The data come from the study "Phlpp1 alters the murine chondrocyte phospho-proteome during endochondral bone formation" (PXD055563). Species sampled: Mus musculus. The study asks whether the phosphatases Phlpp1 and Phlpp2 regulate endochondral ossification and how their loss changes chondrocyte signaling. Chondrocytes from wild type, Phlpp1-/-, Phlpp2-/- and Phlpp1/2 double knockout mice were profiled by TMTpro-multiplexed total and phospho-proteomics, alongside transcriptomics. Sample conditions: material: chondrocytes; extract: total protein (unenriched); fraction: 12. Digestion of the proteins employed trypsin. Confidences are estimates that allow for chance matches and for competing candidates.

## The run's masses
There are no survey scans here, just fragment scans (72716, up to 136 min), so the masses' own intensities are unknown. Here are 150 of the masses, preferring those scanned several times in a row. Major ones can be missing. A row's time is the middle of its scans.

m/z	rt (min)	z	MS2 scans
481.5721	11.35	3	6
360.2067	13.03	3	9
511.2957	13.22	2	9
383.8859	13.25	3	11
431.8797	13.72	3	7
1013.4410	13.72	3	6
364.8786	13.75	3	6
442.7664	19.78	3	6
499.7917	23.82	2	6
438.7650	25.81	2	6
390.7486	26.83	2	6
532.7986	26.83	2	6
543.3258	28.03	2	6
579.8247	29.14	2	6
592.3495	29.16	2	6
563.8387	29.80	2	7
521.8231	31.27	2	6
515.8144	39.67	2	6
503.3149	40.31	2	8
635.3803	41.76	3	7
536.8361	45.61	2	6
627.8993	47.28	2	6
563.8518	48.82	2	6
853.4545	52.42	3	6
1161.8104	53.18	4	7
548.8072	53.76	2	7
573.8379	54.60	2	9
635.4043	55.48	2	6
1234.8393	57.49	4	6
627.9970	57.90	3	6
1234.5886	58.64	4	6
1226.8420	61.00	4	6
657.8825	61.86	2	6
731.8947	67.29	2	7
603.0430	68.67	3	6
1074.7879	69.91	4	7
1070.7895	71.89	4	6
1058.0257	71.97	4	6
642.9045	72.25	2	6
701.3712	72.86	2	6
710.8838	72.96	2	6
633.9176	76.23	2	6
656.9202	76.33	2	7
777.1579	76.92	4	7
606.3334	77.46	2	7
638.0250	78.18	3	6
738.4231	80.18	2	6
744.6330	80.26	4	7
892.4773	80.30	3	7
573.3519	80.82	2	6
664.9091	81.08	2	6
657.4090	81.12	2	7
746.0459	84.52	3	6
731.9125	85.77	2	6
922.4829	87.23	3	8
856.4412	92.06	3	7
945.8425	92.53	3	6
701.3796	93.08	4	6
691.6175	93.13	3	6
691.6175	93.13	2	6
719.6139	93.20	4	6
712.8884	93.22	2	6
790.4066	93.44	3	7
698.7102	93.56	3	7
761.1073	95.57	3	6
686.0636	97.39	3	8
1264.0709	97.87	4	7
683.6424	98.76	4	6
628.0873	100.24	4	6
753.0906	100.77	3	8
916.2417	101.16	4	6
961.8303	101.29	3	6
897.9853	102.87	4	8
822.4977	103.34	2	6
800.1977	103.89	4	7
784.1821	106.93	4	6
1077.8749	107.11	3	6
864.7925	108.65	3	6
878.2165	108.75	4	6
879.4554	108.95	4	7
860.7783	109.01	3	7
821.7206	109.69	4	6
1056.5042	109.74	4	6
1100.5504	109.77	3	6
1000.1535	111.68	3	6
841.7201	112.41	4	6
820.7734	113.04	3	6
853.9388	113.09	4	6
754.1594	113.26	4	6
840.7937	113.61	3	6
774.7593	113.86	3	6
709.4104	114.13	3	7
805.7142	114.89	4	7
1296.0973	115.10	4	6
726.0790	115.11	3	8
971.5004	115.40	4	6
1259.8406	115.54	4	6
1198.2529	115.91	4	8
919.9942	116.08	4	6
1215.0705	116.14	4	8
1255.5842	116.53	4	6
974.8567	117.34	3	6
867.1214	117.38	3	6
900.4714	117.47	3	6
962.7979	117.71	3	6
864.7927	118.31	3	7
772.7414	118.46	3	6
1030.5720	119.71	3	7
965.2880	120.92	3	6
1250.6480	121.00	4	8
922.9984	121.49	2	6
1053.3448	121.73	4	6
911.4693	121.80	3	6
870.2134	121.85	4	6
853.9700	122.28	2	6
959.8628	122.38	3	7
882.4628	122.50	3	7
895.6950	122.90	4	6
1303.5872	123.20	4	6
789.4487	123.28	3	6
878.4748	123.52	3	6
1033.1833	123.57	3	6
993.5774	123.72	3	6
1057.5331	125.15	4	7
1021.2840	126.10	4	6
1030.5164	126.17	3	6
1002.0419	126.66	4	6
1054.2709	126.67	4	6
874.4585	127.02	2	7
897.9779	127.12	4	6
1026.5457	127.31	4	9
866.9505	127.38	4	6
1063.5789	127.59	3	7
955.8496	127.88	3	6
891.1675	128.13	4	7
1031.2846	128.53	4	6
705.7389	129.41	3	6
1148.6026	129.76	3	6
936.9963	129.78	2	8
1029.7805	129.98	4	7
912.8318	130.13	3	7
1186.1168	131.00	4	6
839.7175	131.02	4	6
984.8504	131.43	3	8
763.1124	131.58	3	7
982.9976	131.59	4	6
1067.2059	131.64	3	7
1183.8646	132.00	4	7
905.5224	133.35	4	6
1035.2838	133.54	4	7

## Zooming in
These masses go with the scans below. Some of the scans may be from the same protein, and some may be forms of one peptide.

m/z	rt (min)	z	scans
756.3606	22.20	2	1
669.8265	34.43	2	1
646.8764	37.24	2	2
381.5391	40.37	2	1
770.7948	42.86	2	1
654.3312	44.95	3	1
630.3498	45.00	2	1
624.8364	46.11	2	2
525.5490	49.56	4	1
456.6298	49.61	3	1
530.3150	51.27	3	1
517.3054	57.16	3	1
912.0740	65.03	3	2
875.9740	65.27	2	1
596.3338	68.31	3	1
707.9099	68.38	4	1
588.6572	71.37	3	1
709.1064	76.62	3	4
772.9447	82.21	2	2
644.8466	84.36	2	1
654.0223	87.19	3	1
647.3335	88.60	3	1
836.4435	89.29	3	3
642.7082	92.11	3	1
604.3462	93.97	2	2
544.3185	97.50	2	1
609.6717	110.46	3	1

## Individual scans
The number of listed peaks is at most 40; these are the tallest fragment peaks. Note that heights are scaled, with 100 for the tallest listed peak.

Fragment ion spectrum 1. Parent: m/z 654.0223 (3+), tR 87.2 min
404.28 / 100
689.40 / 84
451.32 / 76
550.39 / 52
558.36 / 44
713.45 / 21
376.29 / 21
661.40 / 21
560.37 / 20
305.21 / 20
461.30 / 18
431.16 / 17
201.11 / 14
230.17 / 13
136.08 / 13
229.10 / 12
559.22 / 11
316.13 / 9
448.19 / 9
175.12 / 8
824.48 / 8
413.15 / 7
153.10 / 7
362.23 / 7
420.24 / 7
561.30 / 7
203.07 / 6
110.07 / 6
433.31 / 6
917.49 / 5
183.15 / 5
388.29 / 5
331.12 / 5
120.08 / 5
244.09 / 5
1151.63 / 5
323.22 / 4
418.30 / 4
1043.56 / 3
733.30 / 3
Identified fragments: 136.08 -> Imm-Y | 201.11 -> internal MP-CO | 203.07 -> internal SD | 229.10 -> internal MP | 244.09 -> internal DQ | 305.21 -> tag ion | 316.13 -> internal PMS | 331.12 -> internal SDQ | 376.29 -> a1 | 404.28 -> b1 | 431.16 -> internal PMSD | 433.31 -> y1-H2O | 451.32 -> y1 | 550.39 -> y2 | 558.36 -> b3 | 559.22 -> internal PMSDQ | 661.40 -> a4 | 689.40 -> b4 | 713.45 -> y3 | 824.48 -> y4-NH3 | 917.49 -> b6 | 1043.56 -> y6
Candidate: [+304.2071]-VPGMPMSDQYVK[+304.2071]
ID confidence: almost certain
From: AP-3 complex subunit delta-1 (Ap3d1, O54774)

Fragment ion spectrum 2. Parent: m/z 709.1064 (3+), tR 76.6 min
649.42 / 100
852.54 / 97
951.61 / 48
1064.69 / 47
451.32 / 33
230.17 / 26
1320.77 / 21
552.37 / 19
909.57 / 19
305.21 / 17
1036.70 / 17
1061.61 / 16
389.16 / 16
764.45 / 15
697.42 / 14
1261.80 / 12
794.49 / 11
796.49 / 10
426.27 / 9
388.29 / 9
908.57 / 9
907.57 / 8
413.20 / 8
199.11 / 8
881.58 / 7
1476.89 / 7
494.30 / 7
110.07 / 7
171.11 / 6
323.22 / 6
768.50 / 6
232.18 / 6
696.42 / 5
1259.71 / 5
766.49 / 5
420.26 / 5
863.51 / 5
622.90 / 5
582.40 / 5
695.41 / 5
Identified fragments: 171.11 -> internal PT-CO | 199.11 -> internal PT | 305.21 -> tag ion | 413.20 -> internal PTVD | 451.32 -> y1 | 552.37 -> y2 | 622.90 -> b6-H2O²⁺ | 649.42 -> y3 | 764.45 -> y4 | 852.54 -> b2 | 863.51 -> y5 | 951.61 -> b3 | 1036.70 -> a4 | 1061.61 -> y7 | 1064.69 -> b4 | 1476.89 -> b8
Candidate: [+304.2071]-K[+304.2071]DVLPTVDPTK[+304.2071]
ID confidence: almost certain
From: Protein FAM177A1 (Fam177a1, Q8BR63)

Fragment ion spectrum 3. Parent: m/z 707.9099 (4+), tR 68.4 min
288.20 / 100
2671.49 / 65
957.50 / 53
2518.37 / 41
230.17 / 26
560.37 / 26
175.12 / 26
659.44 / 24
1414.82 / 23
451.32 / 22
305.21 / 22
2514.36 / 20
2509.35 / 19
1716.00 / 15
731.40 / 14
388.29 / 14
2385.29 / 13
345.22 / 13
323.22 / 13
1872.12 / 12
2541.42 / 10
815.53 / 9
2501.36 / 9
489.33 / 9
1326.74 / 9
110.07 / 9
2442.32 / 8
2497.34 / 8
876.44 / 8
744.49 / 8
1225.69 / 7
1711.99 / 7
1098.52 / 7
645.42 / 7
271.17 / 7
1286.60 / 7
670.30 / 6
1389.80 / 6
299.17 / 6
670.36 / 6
Identified fragments: 175.12 -> y1 | 271.17 -> y2-NH3 | 288.20 -> y2 | 305.21 -> tag ion | 670.30 -> internal PESQLD | 731.40 -> y6 | 744.49 -> internal TLK[+304.2071]P | 957.50 -> y8 | 1225.69 -> b5 | 1326.74 -> b6 | 1389.80 -> y9 | 1872.12 -> b8 | 2541.42 -> b14
Candidate: [+304.2071]-TK[+304.2071]EEETLK[+304.2071]PESQLDLR
ID confidence: highly likely
From: Poly [ADP-ribose] polymerase 2 (Parp2, O88554)

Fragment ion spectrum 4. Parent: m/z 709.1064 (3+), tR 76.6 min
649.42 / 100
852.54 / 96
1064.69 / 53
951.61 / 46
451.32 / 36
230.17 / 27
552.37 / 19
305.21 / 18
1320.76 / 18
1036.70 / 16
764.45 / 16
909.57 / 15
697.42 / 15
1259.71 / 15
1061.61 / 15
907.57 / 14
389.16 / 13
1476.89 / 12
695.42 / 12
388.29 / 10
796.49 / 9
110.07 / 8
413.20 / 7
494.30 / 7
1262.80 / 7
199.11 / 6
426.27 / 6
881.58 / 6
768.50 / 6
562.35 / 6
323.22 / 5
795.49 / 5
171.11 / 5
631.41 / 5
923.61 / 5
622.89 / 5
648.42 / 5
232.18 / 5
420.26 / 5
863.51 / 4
Same precursor as scan 2 and at about the same time. Shared peaks include scan 2's b4, b8, y1, y2, y3, y4, y5 and y7.
Identified fragments: 171.11 -> internal PT-CO | 199.11 -> internal PT | 305.21 -> tag ion | 413.20 -> internal PTVD | 451.32 -> y1 | 552.37 -> y2 | 622.89 -> b6-H2O²⁺ | 631.41 -> y3-H2O | 649.42 -> y3 | 764.45 -> y4 | 852.54 -> b2 | 863.51 -> y5 | 923.61 -> a3 | 951.61 -> b3 | 1036.70 -> a4 | 1061.61 -> y7 | 1064.69 -> b4 | 1262.80 -> b6 | 1476.89 -> b8
Candidate: [+304.2071]-K[+304.2071]DVLPTVDPTK[+304.2071]
ID confidence: almost certain
From: Protein FAM177A1 (Fam177a1, Q8BR63)

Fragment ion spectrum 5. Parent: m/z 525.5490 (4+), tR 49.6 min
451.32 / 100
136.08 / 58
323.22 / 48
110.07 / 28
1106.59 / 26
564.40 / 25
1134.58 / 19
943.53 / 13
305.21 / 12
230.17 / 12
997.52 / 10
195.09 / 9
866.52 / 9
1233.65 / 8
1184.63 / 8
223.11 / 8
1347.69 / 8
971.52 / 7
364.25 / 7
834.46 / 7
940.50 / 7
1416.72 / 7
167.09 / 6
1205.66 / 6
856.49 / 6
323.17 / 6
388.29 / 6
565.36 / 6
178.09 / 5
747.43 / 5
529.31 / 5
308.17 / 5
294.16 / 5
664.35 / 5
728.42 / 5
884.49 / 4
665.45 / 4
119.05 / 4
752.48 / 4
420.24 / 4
Identified fragments: 110.07 -> Imm-H | 136.08 -> Imm-Y | 167.09 -> internal GH-CO | 195.09 -> internal GH | 294.16 -> internal GHV | 305.21 -> tag ion | 308.17 -> internal LGH | 451.32 -> y1 | 564.40 -> y2 | 665.45 -> y3 | 752.48 -> y4 | 866.52 -> y5 | 940.50 -> b6 | 997.52 -> b7 | 1106.59 -> a8 | 1134.58 -> b8 | 1205.66 -> a9 | 1233.65 -> b9 | 1347.69 -> b10 | 1416.72 -> b11-H2O
Candidate: [+304.2071]-YSNSALGHVNSTIK[+304.2071]
ID confidence: almost certain
From: Reticulon-4 (Rtn4, Q99P72)

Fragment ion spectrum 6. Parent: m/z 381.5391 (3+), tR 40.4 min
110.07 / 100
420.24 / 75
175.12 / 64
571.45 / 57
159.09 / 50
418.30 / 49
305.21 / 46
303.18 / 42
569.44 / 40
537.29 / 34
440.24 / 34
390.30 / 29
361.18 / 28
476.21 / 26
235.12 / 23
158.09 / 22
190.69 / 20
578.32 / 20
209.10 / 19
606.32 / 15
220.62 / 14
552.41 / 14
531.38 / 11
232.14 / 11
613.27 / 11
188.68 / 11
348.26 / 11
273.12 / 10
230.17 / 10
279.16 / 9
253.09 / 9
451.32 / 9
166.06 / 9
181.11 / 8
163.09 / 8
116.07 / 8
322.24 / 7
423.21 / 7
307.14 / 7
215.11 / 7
Identified fragments: 110.07 -> Imm-H | 158.09 -> y1-NH3 | 159.09 -> Imm-W | 175.12 -> y1 | 181.11 -> internal HA-CO | 209.10 -> internal HA | 215.11 -> y2-NH3 | 220.62 -> y4²⁺ | 232.14 -> y2 | 235.12 -> internal PH | 303.18 -> y3 | 305.21 -> tag ion | 420.24 -> b1 | 423.21 -> y4-NH3 | 440.24 -> y4 | 537.29 -> y5 | 578.32 -> a2 | 606.32 -> b2
Candidate: [+304.2071]-DWPHAGR
ID confidence: almost certain
From: tRNA-splicing endonuclease subunit Sen34 (Tsen34, Q8BMZ5)

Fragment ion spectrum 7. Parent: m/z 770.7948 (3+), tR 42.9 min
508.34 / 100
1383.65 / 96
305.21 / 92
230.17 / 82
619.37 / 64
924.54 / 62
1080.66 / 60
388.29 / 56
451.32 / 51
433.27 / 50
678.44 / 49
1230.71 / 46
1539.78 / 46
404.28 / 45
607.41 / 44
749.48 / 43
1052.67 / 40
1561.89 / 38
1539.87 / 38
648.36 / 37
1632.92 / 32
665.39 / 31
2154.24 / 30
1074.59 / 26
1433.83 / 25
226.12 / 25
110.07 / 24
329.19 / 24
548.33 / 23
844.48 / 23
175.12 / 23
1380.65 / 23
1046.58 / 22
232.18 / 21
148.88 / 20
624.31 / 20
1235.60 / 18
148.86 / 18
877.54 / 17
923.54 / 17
Identified fragments: 305.21 -> tag ion | 433.27 -> b1 | 451.32 -> y1 | 508.34 -> y2 | 607.41 -> y3 | 624.31 -> internal PQQQAA | 648.36 -> b3 | 678.44 -> y4 | 749.48 -> y5 | 877.54 -> y6 | 1052.67 -> a4 | 1080.66 -> b4 | 1230.71 -> y9 | 1433.83 -> b7 | 1561.89 -> b8 | 1632.92 -> b9
Candidate: [+304.2071]-QSQK[+304.2071]PQQQAAVGK[+304.2071]
ID confidence: almost certain
From: PHD finger protein 3 (Phf3, B2RQG2)

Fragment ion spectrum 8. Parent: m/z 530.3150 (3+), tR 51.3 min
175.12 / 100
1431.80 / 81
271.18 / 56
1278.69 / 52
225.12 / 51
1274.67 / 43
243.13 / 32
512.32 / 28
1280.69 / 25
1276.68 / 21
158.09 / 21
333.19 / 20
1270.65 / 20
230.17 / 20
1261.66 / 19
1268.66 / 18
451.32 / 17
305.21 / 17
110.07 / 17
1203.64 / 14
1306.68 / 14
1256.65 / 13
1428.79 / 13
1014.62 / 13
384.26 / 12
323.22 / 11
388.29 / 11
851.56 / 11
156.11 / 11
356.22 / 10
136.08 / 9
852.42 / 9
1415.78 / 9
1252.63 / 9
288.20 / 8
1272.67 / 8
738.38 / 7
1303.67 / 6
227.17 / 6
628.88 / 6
Identified fragments: 136.08 -> Imm-Y | 158.09 -> y1-NH3 | 175.12 -> y1 | 305.21 -> tag ion | 333.19 -> y3 | 628.88 -> b5²⁺ | 738.38 -> y6 | 851.56 -> b2 | 852.42 -> y7 | 1014.62 -> b3
Candidate: [+304.2071]-K[+304.2071]NYLETGR
ID confidence: almost certain
From: Adenosine 3'-phospho 5'-phosphosulfate transporter 1 (Slc35b2, Q91ZN5)

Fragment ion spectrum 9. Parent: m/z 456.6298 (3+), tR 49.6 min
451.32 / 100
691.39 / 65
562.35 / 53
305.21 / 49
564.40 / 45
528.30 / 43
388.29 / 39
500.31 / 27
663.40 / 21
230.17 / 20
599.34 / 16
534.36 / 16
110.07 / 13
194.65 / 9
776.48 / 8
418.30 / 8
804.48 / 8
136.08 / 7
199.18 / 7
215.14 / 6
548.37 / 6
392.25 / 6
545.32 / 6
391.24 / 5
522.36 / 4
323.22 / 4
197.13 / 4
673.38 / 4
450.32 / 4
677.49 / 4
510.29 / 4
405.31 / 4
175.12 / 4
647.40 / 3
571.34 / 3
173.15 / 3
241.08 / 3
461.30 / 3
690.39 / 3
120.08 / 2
Identified fragments: no assignments
Candidate: unknown

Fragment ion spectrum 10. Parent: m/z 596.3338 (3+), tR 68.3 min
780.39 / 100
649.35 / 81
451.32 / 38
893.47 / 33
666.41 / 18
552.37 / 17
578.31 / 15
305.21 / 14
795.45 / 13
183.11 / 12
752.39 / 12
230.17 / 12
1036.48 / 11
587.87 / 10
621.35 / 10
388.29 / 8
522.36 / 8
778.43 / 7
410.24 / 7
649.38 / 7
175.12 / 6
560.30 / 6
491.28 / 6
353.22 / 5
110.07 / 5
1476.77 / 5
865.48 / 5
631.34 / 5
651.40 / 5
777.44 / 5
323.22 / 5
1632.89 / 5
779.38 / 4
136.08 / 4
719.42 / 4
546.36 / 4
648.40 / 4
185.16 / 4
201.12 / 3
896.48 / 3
Identified fragments: 305.21 -> tag ion | 451.32 -> y1 | 491.28 -> b2 | 552.37 -> y2 | 560.30 -> b3-H2O | 578.31 -> b3 | 621.35 -> a4 | 631.34 -> b4-H2O | 648.40 -> y3-H2O | 649.35 -> b4 | 649.38 -> y3-NH3 | 666.41 -> y3 | 752.39 -> a5 | 777.44 -> y4-H2O | 778.43 -> y4-NH3 | 780.39 -> b5 | 795.45 -> y4 | 865.48 -> a6 | 893.47 -> b6
Candidate: [+304.2071]-GESAMLVENTK[+304.2071]
ID confidence: almost certain
From: Reticulon-4 (Rtn4, Q99P72)

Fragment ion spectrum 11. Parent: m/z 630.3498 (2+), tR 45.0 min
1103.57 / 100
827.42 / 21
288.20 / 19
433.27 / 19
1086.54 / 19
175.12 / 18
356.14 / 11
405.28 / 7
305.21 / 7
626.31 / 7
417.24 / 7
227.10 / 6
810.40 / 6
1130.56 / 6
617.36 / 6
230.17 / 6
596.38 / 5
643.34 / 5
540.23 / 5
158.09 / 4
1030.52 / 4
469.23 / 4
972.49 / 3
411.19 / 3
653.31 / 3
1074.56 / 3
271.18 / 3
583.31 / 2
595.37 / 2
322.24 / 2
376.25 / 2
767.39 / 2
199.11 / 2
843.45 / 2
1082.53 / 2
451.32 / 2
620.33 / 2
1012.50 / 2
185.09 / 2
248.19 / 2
Identified fragments: 158.09 -> y1-NH3 | 175.12 -> y1 | 271.18 -> y2-NH3 | 288.20 -> y2 | 305.21 -> tag ion | 356.14 -> internal PEE | 405.28 -> a1 | 411.19 -> internal PSPE | 417.24 -> y3 | 433.27 -> b1 | 469.23 -> internal PEEL | 540.23 -> internal PSPEE | 617.36 -> b3 | 626.31 -> y5-NH3 | 643.34 -> y5 | 653.31 -> internal PSPEEL | 810.40 -> y7-NH3 | 827.42 -> y7 | 843.45 -> b5 | 972.49 -> b6
Candidate: [+304.2071]-QPSPEELR
ID confidence: almost certain
From: Protein PRRC2C (Prrc2c, Q3TLH4)

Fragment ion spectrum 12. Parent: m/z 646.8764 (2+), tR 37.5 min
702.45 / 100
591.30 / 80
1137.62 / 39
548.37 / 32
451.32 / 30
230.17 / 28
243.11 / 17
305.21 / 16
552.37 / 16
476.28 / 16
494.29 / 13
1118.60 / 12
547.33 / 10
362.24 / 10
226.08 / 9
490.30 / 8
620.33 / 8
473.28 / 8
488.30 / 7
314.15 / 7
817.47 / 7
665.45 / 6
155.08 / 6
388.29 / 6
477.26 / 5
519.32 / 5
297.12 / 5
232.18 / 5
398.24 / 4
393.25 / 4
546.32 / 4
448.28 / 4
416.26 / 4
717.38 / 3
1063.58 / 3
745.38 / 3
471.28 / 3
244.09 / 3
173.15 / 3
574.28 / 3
Identified fragments: 155.08 -> internal GP | 305.21 -> tag ion | 362.24 -> b1 | 448.28 -> a2 | 451.32 -> y1 | 476.28 -> b2 | 548.37 -> y2 | 574.28 -> b3-NH3 | 591.30 -> b3 | 702.45 -> y4 | 717.38 -> a5 | 745.38 -> b5 | 817.47 -> y5
Candidate: [+304.2071]-GNN[+0.9840]GPPK[+304.2071]
ID confidence: highly likely
From: Protein PRRC2C (Prrc2c, Q3TLH4)

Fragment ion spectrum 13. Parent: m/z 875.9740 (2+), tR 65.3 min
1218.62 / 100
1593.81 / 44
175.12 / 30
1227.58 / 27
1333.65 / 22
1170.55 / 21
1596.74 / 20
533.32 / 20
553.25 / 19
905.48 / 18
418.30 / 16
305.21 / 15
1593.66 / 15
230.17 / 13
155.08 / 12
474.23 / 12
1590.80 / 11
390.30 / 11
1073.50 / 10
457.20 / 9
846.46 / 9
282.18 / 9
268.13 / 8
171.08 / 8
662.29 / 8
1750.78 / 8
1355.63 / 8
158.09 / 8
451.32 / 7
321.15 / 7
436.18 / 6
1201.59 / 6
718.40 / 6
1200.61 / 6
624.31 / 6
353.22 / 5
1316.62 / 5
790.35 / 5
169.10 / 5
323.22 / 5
Identified fragments: 158.09 -> y1-NH3 | 169.10 -> internal PA | 175.12 -> y1 | 282.18 -> internal PAL | 305.21 -> tag ion | 321.15 -> y2-NH3 | 353.22 -> internal PALA | 390.30 -> a1 | 418.30 -> b1 | 533.32 -> b2 | 624.31 -> y5 | 718.40 -> b4 | 846.46 -> b5 | 905.48 -> y8 | 1200.61 -> y11-H2O | 1201.59 -> y11-NH3 | 1218.62 -> y11 | 1316.62 -> y12-NH3 | 1333.65 -> y12
Candidate: [+304.2071]-LN[+0.9840]GQQPALASQYR
ID confidence: almost certain
From: Protein PRRC2C (Prrc2c, Q3TLH4)

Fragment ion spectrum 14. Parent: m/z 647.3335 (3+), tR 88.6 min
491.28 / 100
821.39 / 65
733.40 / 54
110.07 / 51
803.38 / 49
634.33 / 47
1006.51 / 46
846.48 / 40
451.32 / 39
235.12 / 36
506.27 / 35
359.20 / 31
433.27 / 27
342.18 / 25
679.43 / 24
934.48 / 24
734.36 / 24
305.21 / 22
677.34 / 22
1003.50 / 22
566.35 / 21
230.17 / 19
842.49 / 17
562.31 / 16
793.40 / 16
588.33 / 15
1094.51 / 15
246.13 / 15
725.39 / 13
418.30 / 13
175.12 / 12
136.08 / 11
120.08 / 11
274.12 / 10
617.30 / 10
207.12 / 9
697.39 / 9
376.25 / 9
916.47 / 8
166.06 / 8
Identified fragments: 120.08 -> Imm-F | 175.12 -> y1 | 246.13 -> internal LC[+57.0215]-CO | 274.12 -> internal LC[+57.0215] | 305.21 -> tag ion | 342.18 -> y3-NH3 | 359.20 -> y3 | 433.27 -> b1 | 506.27 -> y4 | 562.31 -> b2 | 617.30 -> y5-NH3 | 634.33 -> y5 | 677.34 -> b3 | 733.40 -> y6 | 734.36 -> b4 | 793.40 -> a5 | 803.38 -> b5-H2O | 821.39 -> b5 | 846.48 -> y7 | 916.47 -> b6-H2O | 934.48 -> b6 | 1006.51 -> y8 | 1094.51 -> b7
Candidate: [+304.2071]-QEDGSLC[+57.0215]LVQFPSR
ID confidence: almost certain
From: Signal recognition particle 19 kDa protein (Srp19, Q9D104)

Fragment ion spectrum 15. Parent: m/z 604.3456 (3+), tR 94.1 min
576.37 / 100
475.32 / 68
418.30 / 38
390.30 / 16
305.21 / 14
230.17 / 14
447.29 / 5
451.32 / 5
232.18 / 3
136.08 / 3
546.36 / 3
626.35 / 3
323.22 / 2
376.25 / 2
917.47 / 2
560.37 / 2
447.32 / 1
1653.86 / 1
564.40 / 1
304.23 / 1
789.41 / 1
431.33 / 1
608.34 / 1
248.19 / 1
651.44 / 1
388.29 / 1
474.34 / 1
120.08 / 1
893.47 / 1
Identified fragments: 120.08 -> Imm-F | 136.08 -> Imm-Y | 305.21 -> tag ion | 447.29 -> y5²⁺ | 451.32 -> y1 | 564.40 -> y2 | 608.34 -> b3-H2O | 626.35 -> b3 | 651.44 -> y3 | 789.41 -> b4 | 917.47 -> b5
Candidate: [+304.2071]-SFSYQLESLK[+304.2071] as its M+1 isotope
ID confidence: highly likely
From: Ubiquitin carboxyl-terminal hydrolase 36 (Usp36, B1AQJ2)

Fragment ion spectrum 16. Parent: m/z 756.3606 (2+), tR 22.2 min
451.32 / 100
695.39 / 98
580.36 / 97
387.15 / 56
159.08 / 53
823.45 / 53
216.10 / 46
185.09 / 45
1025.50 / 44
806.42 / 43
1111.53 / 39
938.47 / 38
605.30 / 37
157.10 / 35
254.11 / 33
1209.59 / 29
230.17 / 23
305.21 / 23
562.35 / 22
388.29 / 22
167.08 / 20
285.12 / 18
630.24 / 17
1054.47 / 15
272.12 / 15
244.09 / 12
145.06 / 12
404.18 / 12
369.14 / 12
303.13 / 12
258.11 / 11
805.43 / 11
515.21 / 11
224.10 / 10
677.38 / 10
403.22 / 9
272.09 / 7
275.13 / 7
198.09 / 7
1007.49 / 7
Identified fragments: 145.06 -> internal GS | 157.10 -> internal SP-CO | 159.08 -> b2 | 167.08 -> internal SP-H2O | 185.09 -> internal SP | 198.09 -> b3-H2O | 216.10 -> b3 | 244.09 -> internal DQ | 254.11 -> internal SPS-H2O | 272.12 -> internal SPS | 275.13 -> a4 | 285.12 -> b4-H2O | 303.13 -> b4 | 305.21 -> tag ion | 387.15 -> internal PSSD | 451.32 -> y1 | 515.21 -> internal PSSDQ | 562.35 -> y2-H2O | 580.36 -> y2 | 605.30 -> y8²⁺ | 630.24 -> internal PSSDQD | 677.38 -> y3-H2O | 695.39 -> y3 | 805.43 -> y4-H2O | 806.42 -> y4-NH3 | 823.45 -> y4 | 938.47 -> y5 | 1007.49 -> y6-H2O | 1025.50 -> y6 | 1209.59 -> y8
Candidate: SAGSPSSDQDEK[+304.2071]
ID confidence: almost certain
From: Protein PRRC2C (Prrc2c, Q3TLH4)

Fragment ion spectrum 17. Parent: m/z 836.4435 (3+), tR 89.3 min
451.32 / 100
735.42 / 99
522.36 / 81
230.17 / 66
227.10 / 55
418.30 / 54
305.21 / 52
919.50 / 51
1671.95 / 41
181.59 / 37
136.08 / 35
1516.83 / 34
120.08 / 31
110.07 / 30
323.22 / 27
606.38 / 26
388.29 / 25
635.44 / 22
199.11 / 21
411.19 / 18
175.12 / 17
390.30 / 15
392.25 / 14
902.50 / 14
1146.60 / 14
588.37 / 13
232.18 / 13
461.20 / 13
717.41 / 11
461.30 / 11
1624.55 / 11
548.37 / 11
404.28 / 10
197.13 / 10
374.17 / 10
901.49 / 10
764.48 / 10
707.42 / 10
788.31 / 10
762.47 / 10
Identified fragments: 120.08 -> Imm-F | 136.08 -> Imm-Y | 199.11 -> internal EP-CO | 227.10 -> internal EP | 305.21 -> tag ion | 374.17 -> internal PEF | 390.30 -> a1 | 411.19 -> internal EPSP | 418.30 -> b1 | 451.32 -> y1 | 461.20 -> internal SPEF | 522.36 -> y2 | 588.37 -> b3-H2O | 606.38 -> b3 | 635.44 -> y3 | 707.42 -> a4 | 717.41 -> b4-H2O | 735.42 -> b4 | 764.48 -> y4 | 901.49 -> b6-H2O | 919.50 -> b6
Candidate: [+304.2071]-LSTEPSPEFSNYSEIAK[+304.2071]
ID confidence: almost certain
From: Reticulon-4 (Rtn4, Q99P72)

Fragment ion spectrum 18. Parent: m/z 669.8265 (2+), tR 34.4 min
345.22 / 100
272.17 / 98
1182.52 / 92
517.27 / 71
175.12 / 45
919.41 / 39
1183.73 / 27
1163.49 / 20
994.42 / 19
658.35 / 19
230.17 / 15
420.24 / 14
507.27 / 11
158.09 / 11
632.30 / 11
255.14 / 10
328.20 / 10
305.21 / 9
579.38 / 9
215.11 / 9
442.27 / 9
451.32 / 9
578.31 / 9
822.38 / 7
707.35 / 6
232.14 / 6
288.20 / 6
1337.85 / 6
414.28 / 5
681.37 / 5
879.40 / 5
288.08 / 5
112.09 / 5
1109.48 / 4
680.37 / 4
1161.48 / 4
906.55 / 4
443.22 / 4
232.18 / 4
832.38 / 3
Identified fragments: 112.09 -> Imm-R-NH3 | 158.09 -> y1-NH3 | 175.12 -> y1 | 215.11 -> y2-NH3 | 232.14 -> y2 | 288.08 -> internal DGD | 305.21 -> tag ion | 328.20 -> y3-NH3 | 345.22 -> y3 | 420.24 -> b1 | 443.22 -> y4-NH3 | 507.27 -> b2 | 517.27 -> y5 | 578.31 -> b3 | 632.30 -> y6 | 707.35 -> b4 | 822.38 -> b5 | 832.38 -> y8 | 879.40 -> b6 | 919.41 -> y9 | 994.42 -> b7
Candidate: [+304.2071]-DSAEDGDLGR
ID confidence: almost certain
From: Ubiquitin carboxyl-terminal hydrolase 36 (Usp36, B1AQJ2)

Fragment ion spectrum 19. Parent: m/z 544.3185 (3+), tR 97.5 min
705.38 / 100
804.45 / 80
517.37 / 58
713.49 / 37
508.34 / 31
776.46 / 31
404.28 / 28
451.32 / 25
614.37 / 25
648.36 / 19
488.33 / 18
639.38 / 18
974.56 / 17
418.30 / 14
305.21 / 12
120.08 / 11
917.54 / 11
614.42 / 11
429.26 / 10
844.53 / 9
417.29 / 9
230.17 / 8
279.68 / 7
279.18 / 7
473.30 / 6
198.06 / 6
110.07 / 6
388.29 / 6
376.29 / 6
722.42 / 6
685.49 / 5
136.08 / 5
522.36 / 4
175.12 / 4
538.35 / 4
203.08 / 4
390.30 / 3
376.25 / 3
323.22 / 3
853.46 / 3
Identified fragments: 305.21 -> tag ion | 376.29 -> a1 | 404.28 -> b1 | 451.32 -> y1 | 508.34 -> y2 | 517.37 -> b2 | 614.42 -> b3 | 639.38 -> y3 | 685.49 -> a4 | 713.49 -> b4 | 722.42 -> y4-CH4SO | 844.53 -> b5 | 853.46 -> y5-CH4SO
Candidate: [+304.2071]-VIPVMM[+15.9949]MGK[+304.2071] as its M+1 isotope
ID confidence: highly likely
From: Adenosine 3'-phospho 5'-phosphosulfate transporter 1 (Slc35b2, Q91ZN5)

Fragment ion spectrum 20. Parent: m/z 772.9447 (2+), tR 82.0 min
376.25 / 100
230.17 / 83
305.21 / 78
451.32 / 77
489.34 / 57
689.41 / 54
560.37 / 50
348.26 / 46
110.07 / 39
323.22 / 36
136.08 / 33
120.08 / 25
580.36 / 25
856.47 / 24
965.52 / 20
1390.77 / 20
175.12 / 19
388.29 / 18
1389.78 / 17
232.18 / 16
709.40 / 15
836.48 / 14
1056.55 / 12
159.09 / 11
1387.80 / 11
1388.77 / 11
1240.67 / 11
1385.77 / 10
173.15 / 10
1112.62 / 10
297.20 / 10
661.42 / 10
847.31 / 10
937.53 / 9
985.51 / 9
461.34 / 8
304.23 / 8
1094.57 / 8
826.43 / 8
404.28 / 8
Identified fragments: 120.08 -> Imm-F | 305.21 -> tag ion | 348.26 -> a1 | 376.25 -> b1 | 451.32 -> y1 | 461.34 -> a2 | 489.34 -> b2 | 560.37 -> b3 | 580.36 -> y2 | 661.42 -> a4 | 689.41 -> b4 | 709.40 -> y3 | 836.48 -> b5 | 856.47 -> y4 | 937.53 -> a6 | 965.52 -> b6 | 985.51 -> y5 | 1056.55 -> y6 | 1094.57 -> b7
Candidate: [+304.2071]-ALAEFEEK[+304.2071]
ID confidence: almost certain
From: Protein FAM133B (Fam133b, Q9CVI2)

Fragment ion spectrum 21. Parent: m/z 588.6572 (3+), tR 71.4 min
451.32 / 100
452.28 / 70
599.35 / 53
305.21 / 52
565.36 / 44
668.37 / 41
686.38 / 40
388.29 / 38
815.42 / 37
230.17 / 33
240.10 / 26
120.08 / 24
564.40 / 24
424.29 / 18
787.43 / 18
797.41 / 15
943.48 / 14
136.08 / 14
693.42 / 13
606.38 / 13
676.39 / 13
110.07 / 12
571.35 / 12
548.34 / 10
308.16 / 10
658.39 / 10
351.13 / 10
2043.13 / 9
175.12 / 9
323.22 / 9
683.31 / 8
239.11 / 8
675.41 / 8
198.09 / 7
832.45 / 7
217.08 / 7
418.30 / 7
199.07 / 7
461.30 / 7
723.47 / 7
Identified fragments: 120.08 -> Imm-F | 199.07 -> internal SE-H2O | 217.08 -> internal SE | 305.21 -> tag ion | 424.29 -> a1 | 451.32 -> y1 | 452.28 -> b1 | 548.34 -> y2-NH3 | 565.36 -> y2 | 571.35 -> a2 | 599.35 -> b2 | 658.39 -> a3 | 668.37 -> b3-H2O | 675.41 -> y3-H2O | 676.39 -> y3-NH3 | 686.38 -> b3 | 693.42 -> y3 | 787.43 -> a4 | 797.41 -> b4-H2O | 815.42 -> b4 | 943.48 -> b5
Candidate: [+304.2071]-FFSEQQQNK[+304.2071]
ID confidence: almost certain
From: Protein PRRC2C (Prrc2c, Q3TLH4)

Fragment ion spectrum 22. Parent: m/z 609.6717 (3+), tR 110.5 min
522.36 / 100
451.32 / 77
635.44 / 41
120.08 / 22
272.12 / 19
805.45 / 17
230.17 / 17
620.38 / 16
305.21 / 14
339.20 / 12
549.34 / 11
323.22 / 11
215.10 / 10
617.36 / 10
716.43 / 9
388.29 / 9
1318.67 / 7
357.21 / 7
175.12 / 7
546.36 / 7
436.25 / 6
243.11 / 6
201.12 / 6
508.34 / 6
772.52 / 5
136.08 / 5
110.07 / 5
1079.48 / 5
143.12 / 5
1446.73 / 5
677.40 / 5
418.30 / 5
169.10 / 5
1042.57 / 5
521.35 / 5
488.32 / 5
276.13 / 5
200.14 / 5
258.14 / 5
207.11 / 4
Identified fragments: 120.08 -> Imm-F | 201.12 -> internal IS | 215.10 -> b2 | 243.11 -> internal QN | 258.14 -> internal GIS | 272.12 -> b3 | 276.13 -> internal FQ | 305.21 -> tag ion | 451.32 -> y1 | 522.36 -> y2 | 635.44 -> y3 | 1079.48 -> b10
Candidate: VDGISMSFQNLLAK[+304.2071]
ID confidence: highly likely
From: AP-3 complex subunit delta-1 (Ap3d1, O54774)

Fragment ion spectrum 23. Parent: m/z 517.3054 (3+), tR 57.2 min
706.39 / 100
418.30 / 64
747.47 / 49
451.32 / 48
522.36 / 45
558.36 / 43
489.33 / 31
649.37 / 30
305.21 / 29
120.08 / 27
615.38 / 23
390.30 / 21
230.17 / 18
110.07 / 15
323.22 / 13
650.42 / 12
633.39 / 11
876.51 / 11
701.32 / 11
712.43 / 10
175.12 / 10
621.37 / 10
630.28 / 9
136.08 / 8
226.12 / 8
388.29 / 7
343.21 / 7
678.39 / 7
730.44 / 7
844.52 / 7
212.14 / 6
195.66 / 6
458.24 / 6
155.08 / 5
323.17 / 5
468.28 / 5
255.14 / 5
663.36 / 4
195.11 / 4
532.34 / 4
Identified fragments: 155.08 -> internal GP | 195.11 -> internal PP | 226.12 -> internal PQ | 305.21 -> tag ion | 323.17 -> internal PPQ | 390.30 -> a1 | 418.30 -> b1 | 451.32 -> y1 | 489.33 -> b2 | 522.36 -> y2 | 621.37 -> a3 | 633.39 -> y3-NH3 | 649.37 -> b3 | 650.42 -> y3 | 678.39 -> a4 | 706.39 -> b4 | 730.44 -> y4-NH3 | 747.47 -> y4 | 844.52 -> y5
Candidate: [+304.2071]-IAC[+57.0215]GPPQAK[+304.2071]
ID confidence: almost certain
From: Protein PRRC2C (Prrc2c, Q3TLH4)

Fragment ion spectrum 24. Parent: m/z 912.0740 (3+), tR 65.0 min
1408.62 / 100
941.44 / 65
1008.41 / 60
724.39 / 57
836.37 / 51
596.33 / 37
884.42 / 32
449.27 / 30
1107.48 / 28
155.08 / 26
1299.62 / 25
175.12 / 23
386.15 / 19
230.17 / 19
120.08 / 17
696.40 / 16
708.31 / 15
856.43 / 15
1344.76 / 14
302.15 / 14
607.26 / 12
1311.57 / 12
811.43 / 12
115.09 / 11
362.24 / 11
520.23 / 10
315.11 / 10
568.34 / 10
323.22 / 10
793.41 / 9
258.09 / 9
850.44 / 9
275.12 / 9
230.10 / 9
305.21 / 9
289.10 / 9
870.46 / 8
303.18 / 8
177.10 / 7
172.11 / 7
Identified fragments: 120.08 -> Imm-F | 155.08 -> internal GP | 175.12 -> y1 | 230.10 -> internal PC[+57.0215]-CO | 258.09 -> internal PC[+57.0215] | 289.10 -> internal QC[+57.0215] | 302.15 -> internal PGF | 303.18 -> y2 | 305.21 -> tag ion | 315.11 -> internal C[+57.0215]GP | 362.24 -> b1 | 386.15 -> internal PC[+57.0215]Q | 449.27 -> b2 | 520.23 -> y4 | 568.34 -> a3 | 596.33 -> b3 | 607.26 -> y5 | 696.40 -> a4 | 708.31 -> y6 | 724.39 -> b4 | 836.37 -> y7 | 856.43 -> a5 | 884.42 -> b5 | 941.44 -> b6 | 1008.41 -> y9 | 1107.48 -> y10 | 1311.57 -> y12 | 1408.62 -> y13
Candidate: [+304.2071]-GSFQC[+57.0215]GPC[+57.0215]QPGFVGDQTSGC[+57.0215]QR
ID confidence: almost certain
From: Cartilage oligomeric matrix protein (Comp, Q9R0G6)

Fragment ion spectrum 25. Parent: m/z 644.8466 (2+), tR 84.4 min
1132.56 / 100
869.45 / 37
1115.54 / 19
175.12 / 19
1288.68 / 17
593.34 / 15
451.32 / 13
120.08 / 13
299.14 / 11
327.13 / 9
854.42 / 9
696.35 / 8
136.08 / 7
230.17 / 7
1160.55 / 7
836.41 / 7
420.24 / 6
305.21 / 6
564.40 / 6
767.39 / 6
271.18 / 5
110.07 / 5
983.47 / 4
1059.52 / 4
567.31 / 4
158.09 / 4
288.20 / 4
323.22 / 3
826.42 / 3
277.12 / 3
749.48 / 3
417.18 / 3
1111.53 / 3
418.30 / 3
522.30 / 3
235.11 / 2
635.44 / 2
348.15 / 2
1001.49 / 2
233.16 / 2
Identified fragments: 120.08 -> Imm-F | 158.09 -> y1-NH3 | 175.12 -> y1 | 271.18 -> y2-NH3 | 288.20 -> y2 | 305.21 -> tag ion | 348.15 -> internal FEA | 420.24 -> b1 | 522.30 -> y4 | 567.31 -> b2 | 593.34 -> y5 | 696.35 -> b3 | 767.39 -> b4 | 826.42 -> a5 | 836.41 -> b5-H2O | 854.42 -> b5 | 869.45 -> y7 | 983.47 -> b6-H2O | 1001.49 -> b6 | 1288.68 -> precursor
Candidate: [+304.2071]-DFEASFIR
ID confidence: almost certain
From: RNA 3'-terminal phosphate cyclase-like protein (Rcl1, Q9JJT0)

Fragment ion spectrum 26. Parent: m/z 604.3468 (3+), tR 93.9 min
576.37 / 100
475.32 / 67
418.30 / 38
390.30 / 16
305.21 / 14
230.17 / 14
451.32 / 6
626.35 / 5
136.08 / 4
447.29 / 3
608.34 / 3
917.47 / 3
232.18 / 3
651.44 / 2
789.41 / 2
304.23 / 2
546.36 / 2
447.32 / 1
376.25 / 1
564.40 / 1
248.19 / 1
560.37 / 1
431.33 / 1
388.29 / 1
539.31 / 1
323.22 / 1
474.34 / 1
Identified fragments: 136.08 -> Imm-Y | 305.21 -> tag ion | 447.29 -> y5²⁺ | 451.32 -> y1 | 539.31 -> b2 | 564.40 -> y2 | 608.34 -> b3-H2O | 626.35 -> b3 | 651.44 -> y3 | 789.41 -> b4 | 917.47 -> b5
Candidate: [+304.2071]-SFSYQLESLK[+304.2071] as its M+1 isotope
ID confidence: highly likely
From: Ubiquitin carboxyl-terminal hydrolase 36 (Usp36, B1AQJ2)

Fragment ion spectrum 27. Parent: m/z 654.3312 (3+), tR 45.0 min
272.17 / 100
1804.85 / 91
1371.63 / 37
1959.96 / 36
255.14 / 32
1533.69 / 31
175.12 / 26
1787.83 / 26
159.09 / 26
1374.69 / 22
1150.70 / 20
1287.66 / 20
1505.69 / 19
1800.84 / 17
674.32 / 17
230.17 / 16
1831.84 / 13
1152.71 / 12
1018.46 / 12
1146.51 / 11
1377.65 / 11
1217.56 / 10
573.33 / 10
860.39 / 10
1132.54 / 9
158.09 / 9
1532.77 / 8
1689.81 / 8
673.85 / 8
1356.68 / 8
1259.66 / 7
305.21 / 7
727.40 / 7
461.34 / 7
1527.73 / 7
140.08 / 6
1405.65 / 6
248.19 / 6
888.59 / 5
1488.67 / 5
Identified fragments: 158.09 -> y1-NH3 | 159.09 -> Imm-W | 175.12 -> y1 | 255.14 -> y2-NH3 | 272.17 -> y2 | 305.21 -> tag ion | 573.33 -> b2-NH3 | 674.32 -> y5 | 727.40 -> b4-NH3 | 860.39 -> y7 | 1018.46 -> y9 | 1146.51 -> y11 | 1217.56 -> y12 | 1259.66 -> a11 | 1287.66 -> b11 | 1356.68 -> b12-H2O | 1371.63 -> y14 | 1374.69 -> b12 | 1527.73 -> y15 | 1689.81 -> b14
Candidate: [+304.2071]-ERPGAGAGTGESWEPR
ID confidence: almost certain
From: Chondroitin sulfate synthase 2 (Chpf, Q6IQX7)

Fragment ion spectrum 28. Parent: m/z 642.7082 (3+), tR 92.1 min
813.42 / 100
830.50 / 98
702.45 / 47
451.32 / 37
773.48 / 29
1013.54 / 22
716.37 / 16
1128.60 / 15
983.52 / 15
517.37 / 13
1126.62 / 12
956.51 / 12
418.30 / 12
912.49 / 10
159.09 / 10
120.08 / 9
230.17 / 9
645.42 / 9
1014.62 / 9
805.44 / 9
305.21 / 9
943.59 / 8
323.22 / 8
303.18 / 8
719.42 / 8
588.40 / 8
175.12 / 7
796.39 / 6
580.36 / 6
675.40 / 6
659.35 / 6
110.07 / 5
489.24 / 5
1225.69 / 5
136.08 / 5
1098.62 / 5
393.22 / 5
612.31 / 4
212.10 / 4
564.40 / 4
Identified fragments: 175.12 -> y1 | 212.10 -> internal PGG | 303.18 -> y2 | 305.21 -> tag ion | 418.30 -> b1 | 489.24 -> y4 | 517.37 -> b2 | 588.40 -> b3 | 645.42 -> b4 | 659.35 -> y6 | 702.45 -> b5 | 716.37 -> y7 | 773.48 -> b6 | 796.39 -> y8-NH3 | 813.42 -> y8 | 830.50 -> b7 | 912.49 -> y9 | 943.59 -> b8 | 983.52 -> y10 | 1014.62 -> b9
Candidate: [+304.2071]-LVAGGAGLAVPGGLGEQR
ID confidence: almost certain
From: Polycystin-2 (Pkd2, O35245)

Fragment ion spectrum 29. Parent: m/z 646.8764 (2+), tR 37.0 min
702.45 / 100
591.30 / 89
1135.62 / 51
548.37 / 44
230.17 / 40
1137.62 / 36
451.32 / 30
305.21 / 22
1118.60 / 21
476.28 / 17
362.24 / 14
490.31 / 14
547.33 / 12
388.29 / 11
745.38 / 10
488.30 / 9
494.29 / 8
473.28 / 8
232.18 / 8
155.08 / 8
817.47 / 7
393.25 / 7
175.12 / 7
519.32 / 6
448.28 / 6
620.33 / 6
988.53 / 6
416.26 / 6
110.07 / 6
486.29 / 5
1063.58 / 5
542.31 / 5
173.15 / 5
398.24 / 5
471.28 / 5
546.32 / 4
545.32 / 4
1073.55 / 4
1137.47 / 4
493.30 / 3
Same precursor as scan 12. Recurring here: scan 12's b1, b2, b3, b5, y1, y2, y4 and y5.
Identified fragments: 155.08 -> internal GP | 305.21 -> tag ion | 362.24 -> b1 | 448.28 -> a2 | 451.32 -> y1 | 476.28 -> b2 | 548.37 -> y2 | 591.30 -> b3 | 702.45 -> y4 | 745.38 -> b5 | 817.47 -> y5
Candidate: [+304.2071]-GNN[+0.9840]GPPK[+304.2071]
ID confidence: highly likely
From: Protein PRRC2C (Prrc2c, Q3TLH4)

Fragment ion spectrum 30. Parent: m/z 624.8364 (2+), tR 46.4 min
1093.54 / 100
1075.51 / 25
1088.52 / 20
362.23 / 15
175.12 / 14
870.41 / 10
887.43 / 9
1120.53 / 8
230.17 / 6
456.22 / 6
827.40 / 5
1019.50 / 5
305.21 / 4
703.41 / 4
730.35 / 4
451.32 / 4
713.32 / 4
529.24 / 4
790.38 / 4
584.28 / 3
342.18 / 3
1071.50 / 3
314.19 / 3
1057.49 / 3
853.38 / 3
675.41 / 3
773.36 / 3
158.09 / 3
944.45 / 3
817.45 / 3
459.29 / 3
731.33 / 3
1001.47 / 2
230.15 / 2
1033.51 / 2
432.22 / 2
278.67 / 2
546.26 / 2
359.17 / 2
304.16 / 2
Identified fragments: 158.09 -> y1-NH3 | 175.12 -> y1 | 304.16 -> y2 | 305.21 -> tag ion | 342.18 -> internal PPF | 359.17 -> internal PFN | 362.23 -> b1 | 432.22 -> y3 | 456.22 -> internal PPFN | 459.29 -> b2 | 529.24 -> y4-NH3 | 546.26 -> y4 | 584.28 -> internal PPFNQ | 675.41 -> a4 | 703.41 -> b4 | 713.32 -> internal PPFNQE | 773.36 -> y6-NH3 | 790.38 -> y6 | 817.45 -> b5 | 870.41 -> y7-NH3 | 887.43 -> y7
Candidate: [+304.2071]-GPPFNQER
ID confidence: almost certain
From: Protein PRRC2C (Prrc2c, Q3TLH4)

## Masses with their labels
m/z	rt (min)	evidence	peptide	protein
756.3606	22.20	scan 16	SAGSPSSDQDEK[+304.2071]	Prrc2c
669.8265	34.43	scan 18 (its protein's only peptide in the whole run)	[+304.2071]-DSAEDGDLGR	Usp36 (rests on one peptide)
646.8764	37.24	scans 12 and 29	[+304.2071]-GNN[+0.9840]GPPK[+304.2071]	Prrc2c
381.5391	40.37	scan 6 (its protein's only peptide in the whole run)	[+304.2071]-DWPHAGR	Tsen34 (rests on one peptide)
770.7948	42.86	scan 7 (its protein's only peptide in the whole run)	[+304.2071]-QSQK[+304.2071]PQQQAAVGK[+304.2071]	Phf3 (rests on one peptide)
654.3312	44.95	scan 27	[+304.2071]-ERPGAGAGTGESWEPR	Chpf
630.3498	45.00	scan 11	[+304.2071]-QPSPEELR	Prrc2c
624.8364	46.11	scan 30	[+304.2071]-GPPFNQER	Prrc2c
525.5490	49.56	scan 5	[+304.2071]-YSNSALGHVNSTIK[+304.2071]	Rtn4
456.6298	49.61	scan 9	unknown	-
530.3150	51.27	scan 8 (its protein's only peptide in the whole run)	[+304.2071]-K[+304.2071]NYLETGR	Slc35b2 (rests on one peptide)
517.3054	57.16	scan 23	[+304.2071]-IAC[+57.0215]GPPQAK[+304.2071]	Prrc2c
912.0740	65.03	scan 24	[+304.2071]-GSFQC[+57.0215]GPC[+57.0215]QPGFVGDQTSGC[+57.0215]QR	Comp
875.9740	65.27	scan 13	[+304.2071]-LN[+0.9840]GQQPALASQYR	Prrc2c
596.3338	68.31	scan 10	[+304.2071]-GESAMLVENTK[+304.2071]	Rtn4
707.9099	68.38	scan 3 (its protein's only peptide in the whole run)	[+304.2071]-TK[+304.2071]EEETLK[+304.2071]PESQLDLR	Parp2 (rests on one peptide)
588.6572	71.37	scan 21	[+304.2071]-FFSEQQQNK[+304.2071]	Prrc2c
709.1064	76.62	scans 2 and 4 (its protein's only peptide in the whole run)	[+304.2071]-K[+304.2071]DVLPTVDPTK[+304.2071]	Fam177a1 (rests on one peptide)
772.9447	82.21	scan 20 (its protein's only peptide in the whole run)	[+304.2071]-ALAEFEEK[+304.2071]	Fam133b (rests on one peptide)
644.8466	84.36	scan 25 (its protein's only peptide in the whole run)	[+304.2071]-DFEASFIR	Rcl1 (rests on one peptide)
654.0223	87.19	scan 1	[+304.2071]-VPGMPMSDQYVK[+304.2071]	Ap3d1
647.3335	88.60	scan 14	[+304.2071]-QEDGSLC[+57.0215]LVQFPSR	Srp19
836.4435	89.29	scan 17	[+304.2071]-LSTEPSPEFSNYSEIAK[+304.2071]	Rtn4
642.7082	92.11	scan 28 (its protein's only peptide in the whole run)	[+304.2071]-LVAGGAGLAVPGGLGEQR	Pkd2 (rests on one peptide)
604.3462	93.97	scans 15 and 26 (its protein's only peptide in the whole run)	[+304.2071]-SFSYQLESLK[+304.2071] as its M+1 isotope	Usp36 (rests on one peptide)
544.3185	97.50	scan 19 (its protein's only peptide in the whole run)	[+304.2071]-VIPVMM[+15.9949]MGK[+304.2071] as its M+1 isotope	Slc35b2 (rests on one peptide)
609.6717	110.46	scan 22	VDGISMSFQNLLAK[+304.2071]	Ap3d1

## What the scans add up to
- Scans 1 and 22: 2 peptides of AP-3 complex subunit delta-1 (Ap3d1, O54774). These scans cover residues 715-726 and 1120-1133 of its 1199 residues.
- Scans 5, 10 and 17: 3 peptides of Reticulon-4 (Rtn4, Q99P72). These scans cover residues 294-304, 685-701 and 1061-1074 of its 1162 residues.
- Scans 8 and 19: 2 peptides of Adenosine 3'-phospho 5'-phosphosulfate transporter 1 (Slc35b2, Q91ZN5). These scans cover residues 63-70 and 220-228 of its 431 residues.
- Scans 11, 12, 13, 16, 21, 23, 29 and 30: 7 peptides of Protein PRRC2C (Prrc2c, Q3TLH4). These scans cover residues 186-197, 222-243, 394-401, 499-506, 1529-1535 and 2776-2784 of its 2846 residues.
- Scans 15, 18 and 26: 2 peptides of Ubiquitin carboxyl-terminal hydrolase 36 (Usp36, B1AQJ2). These scans cover residues 17-26 and 48-57 of its 1098 residues.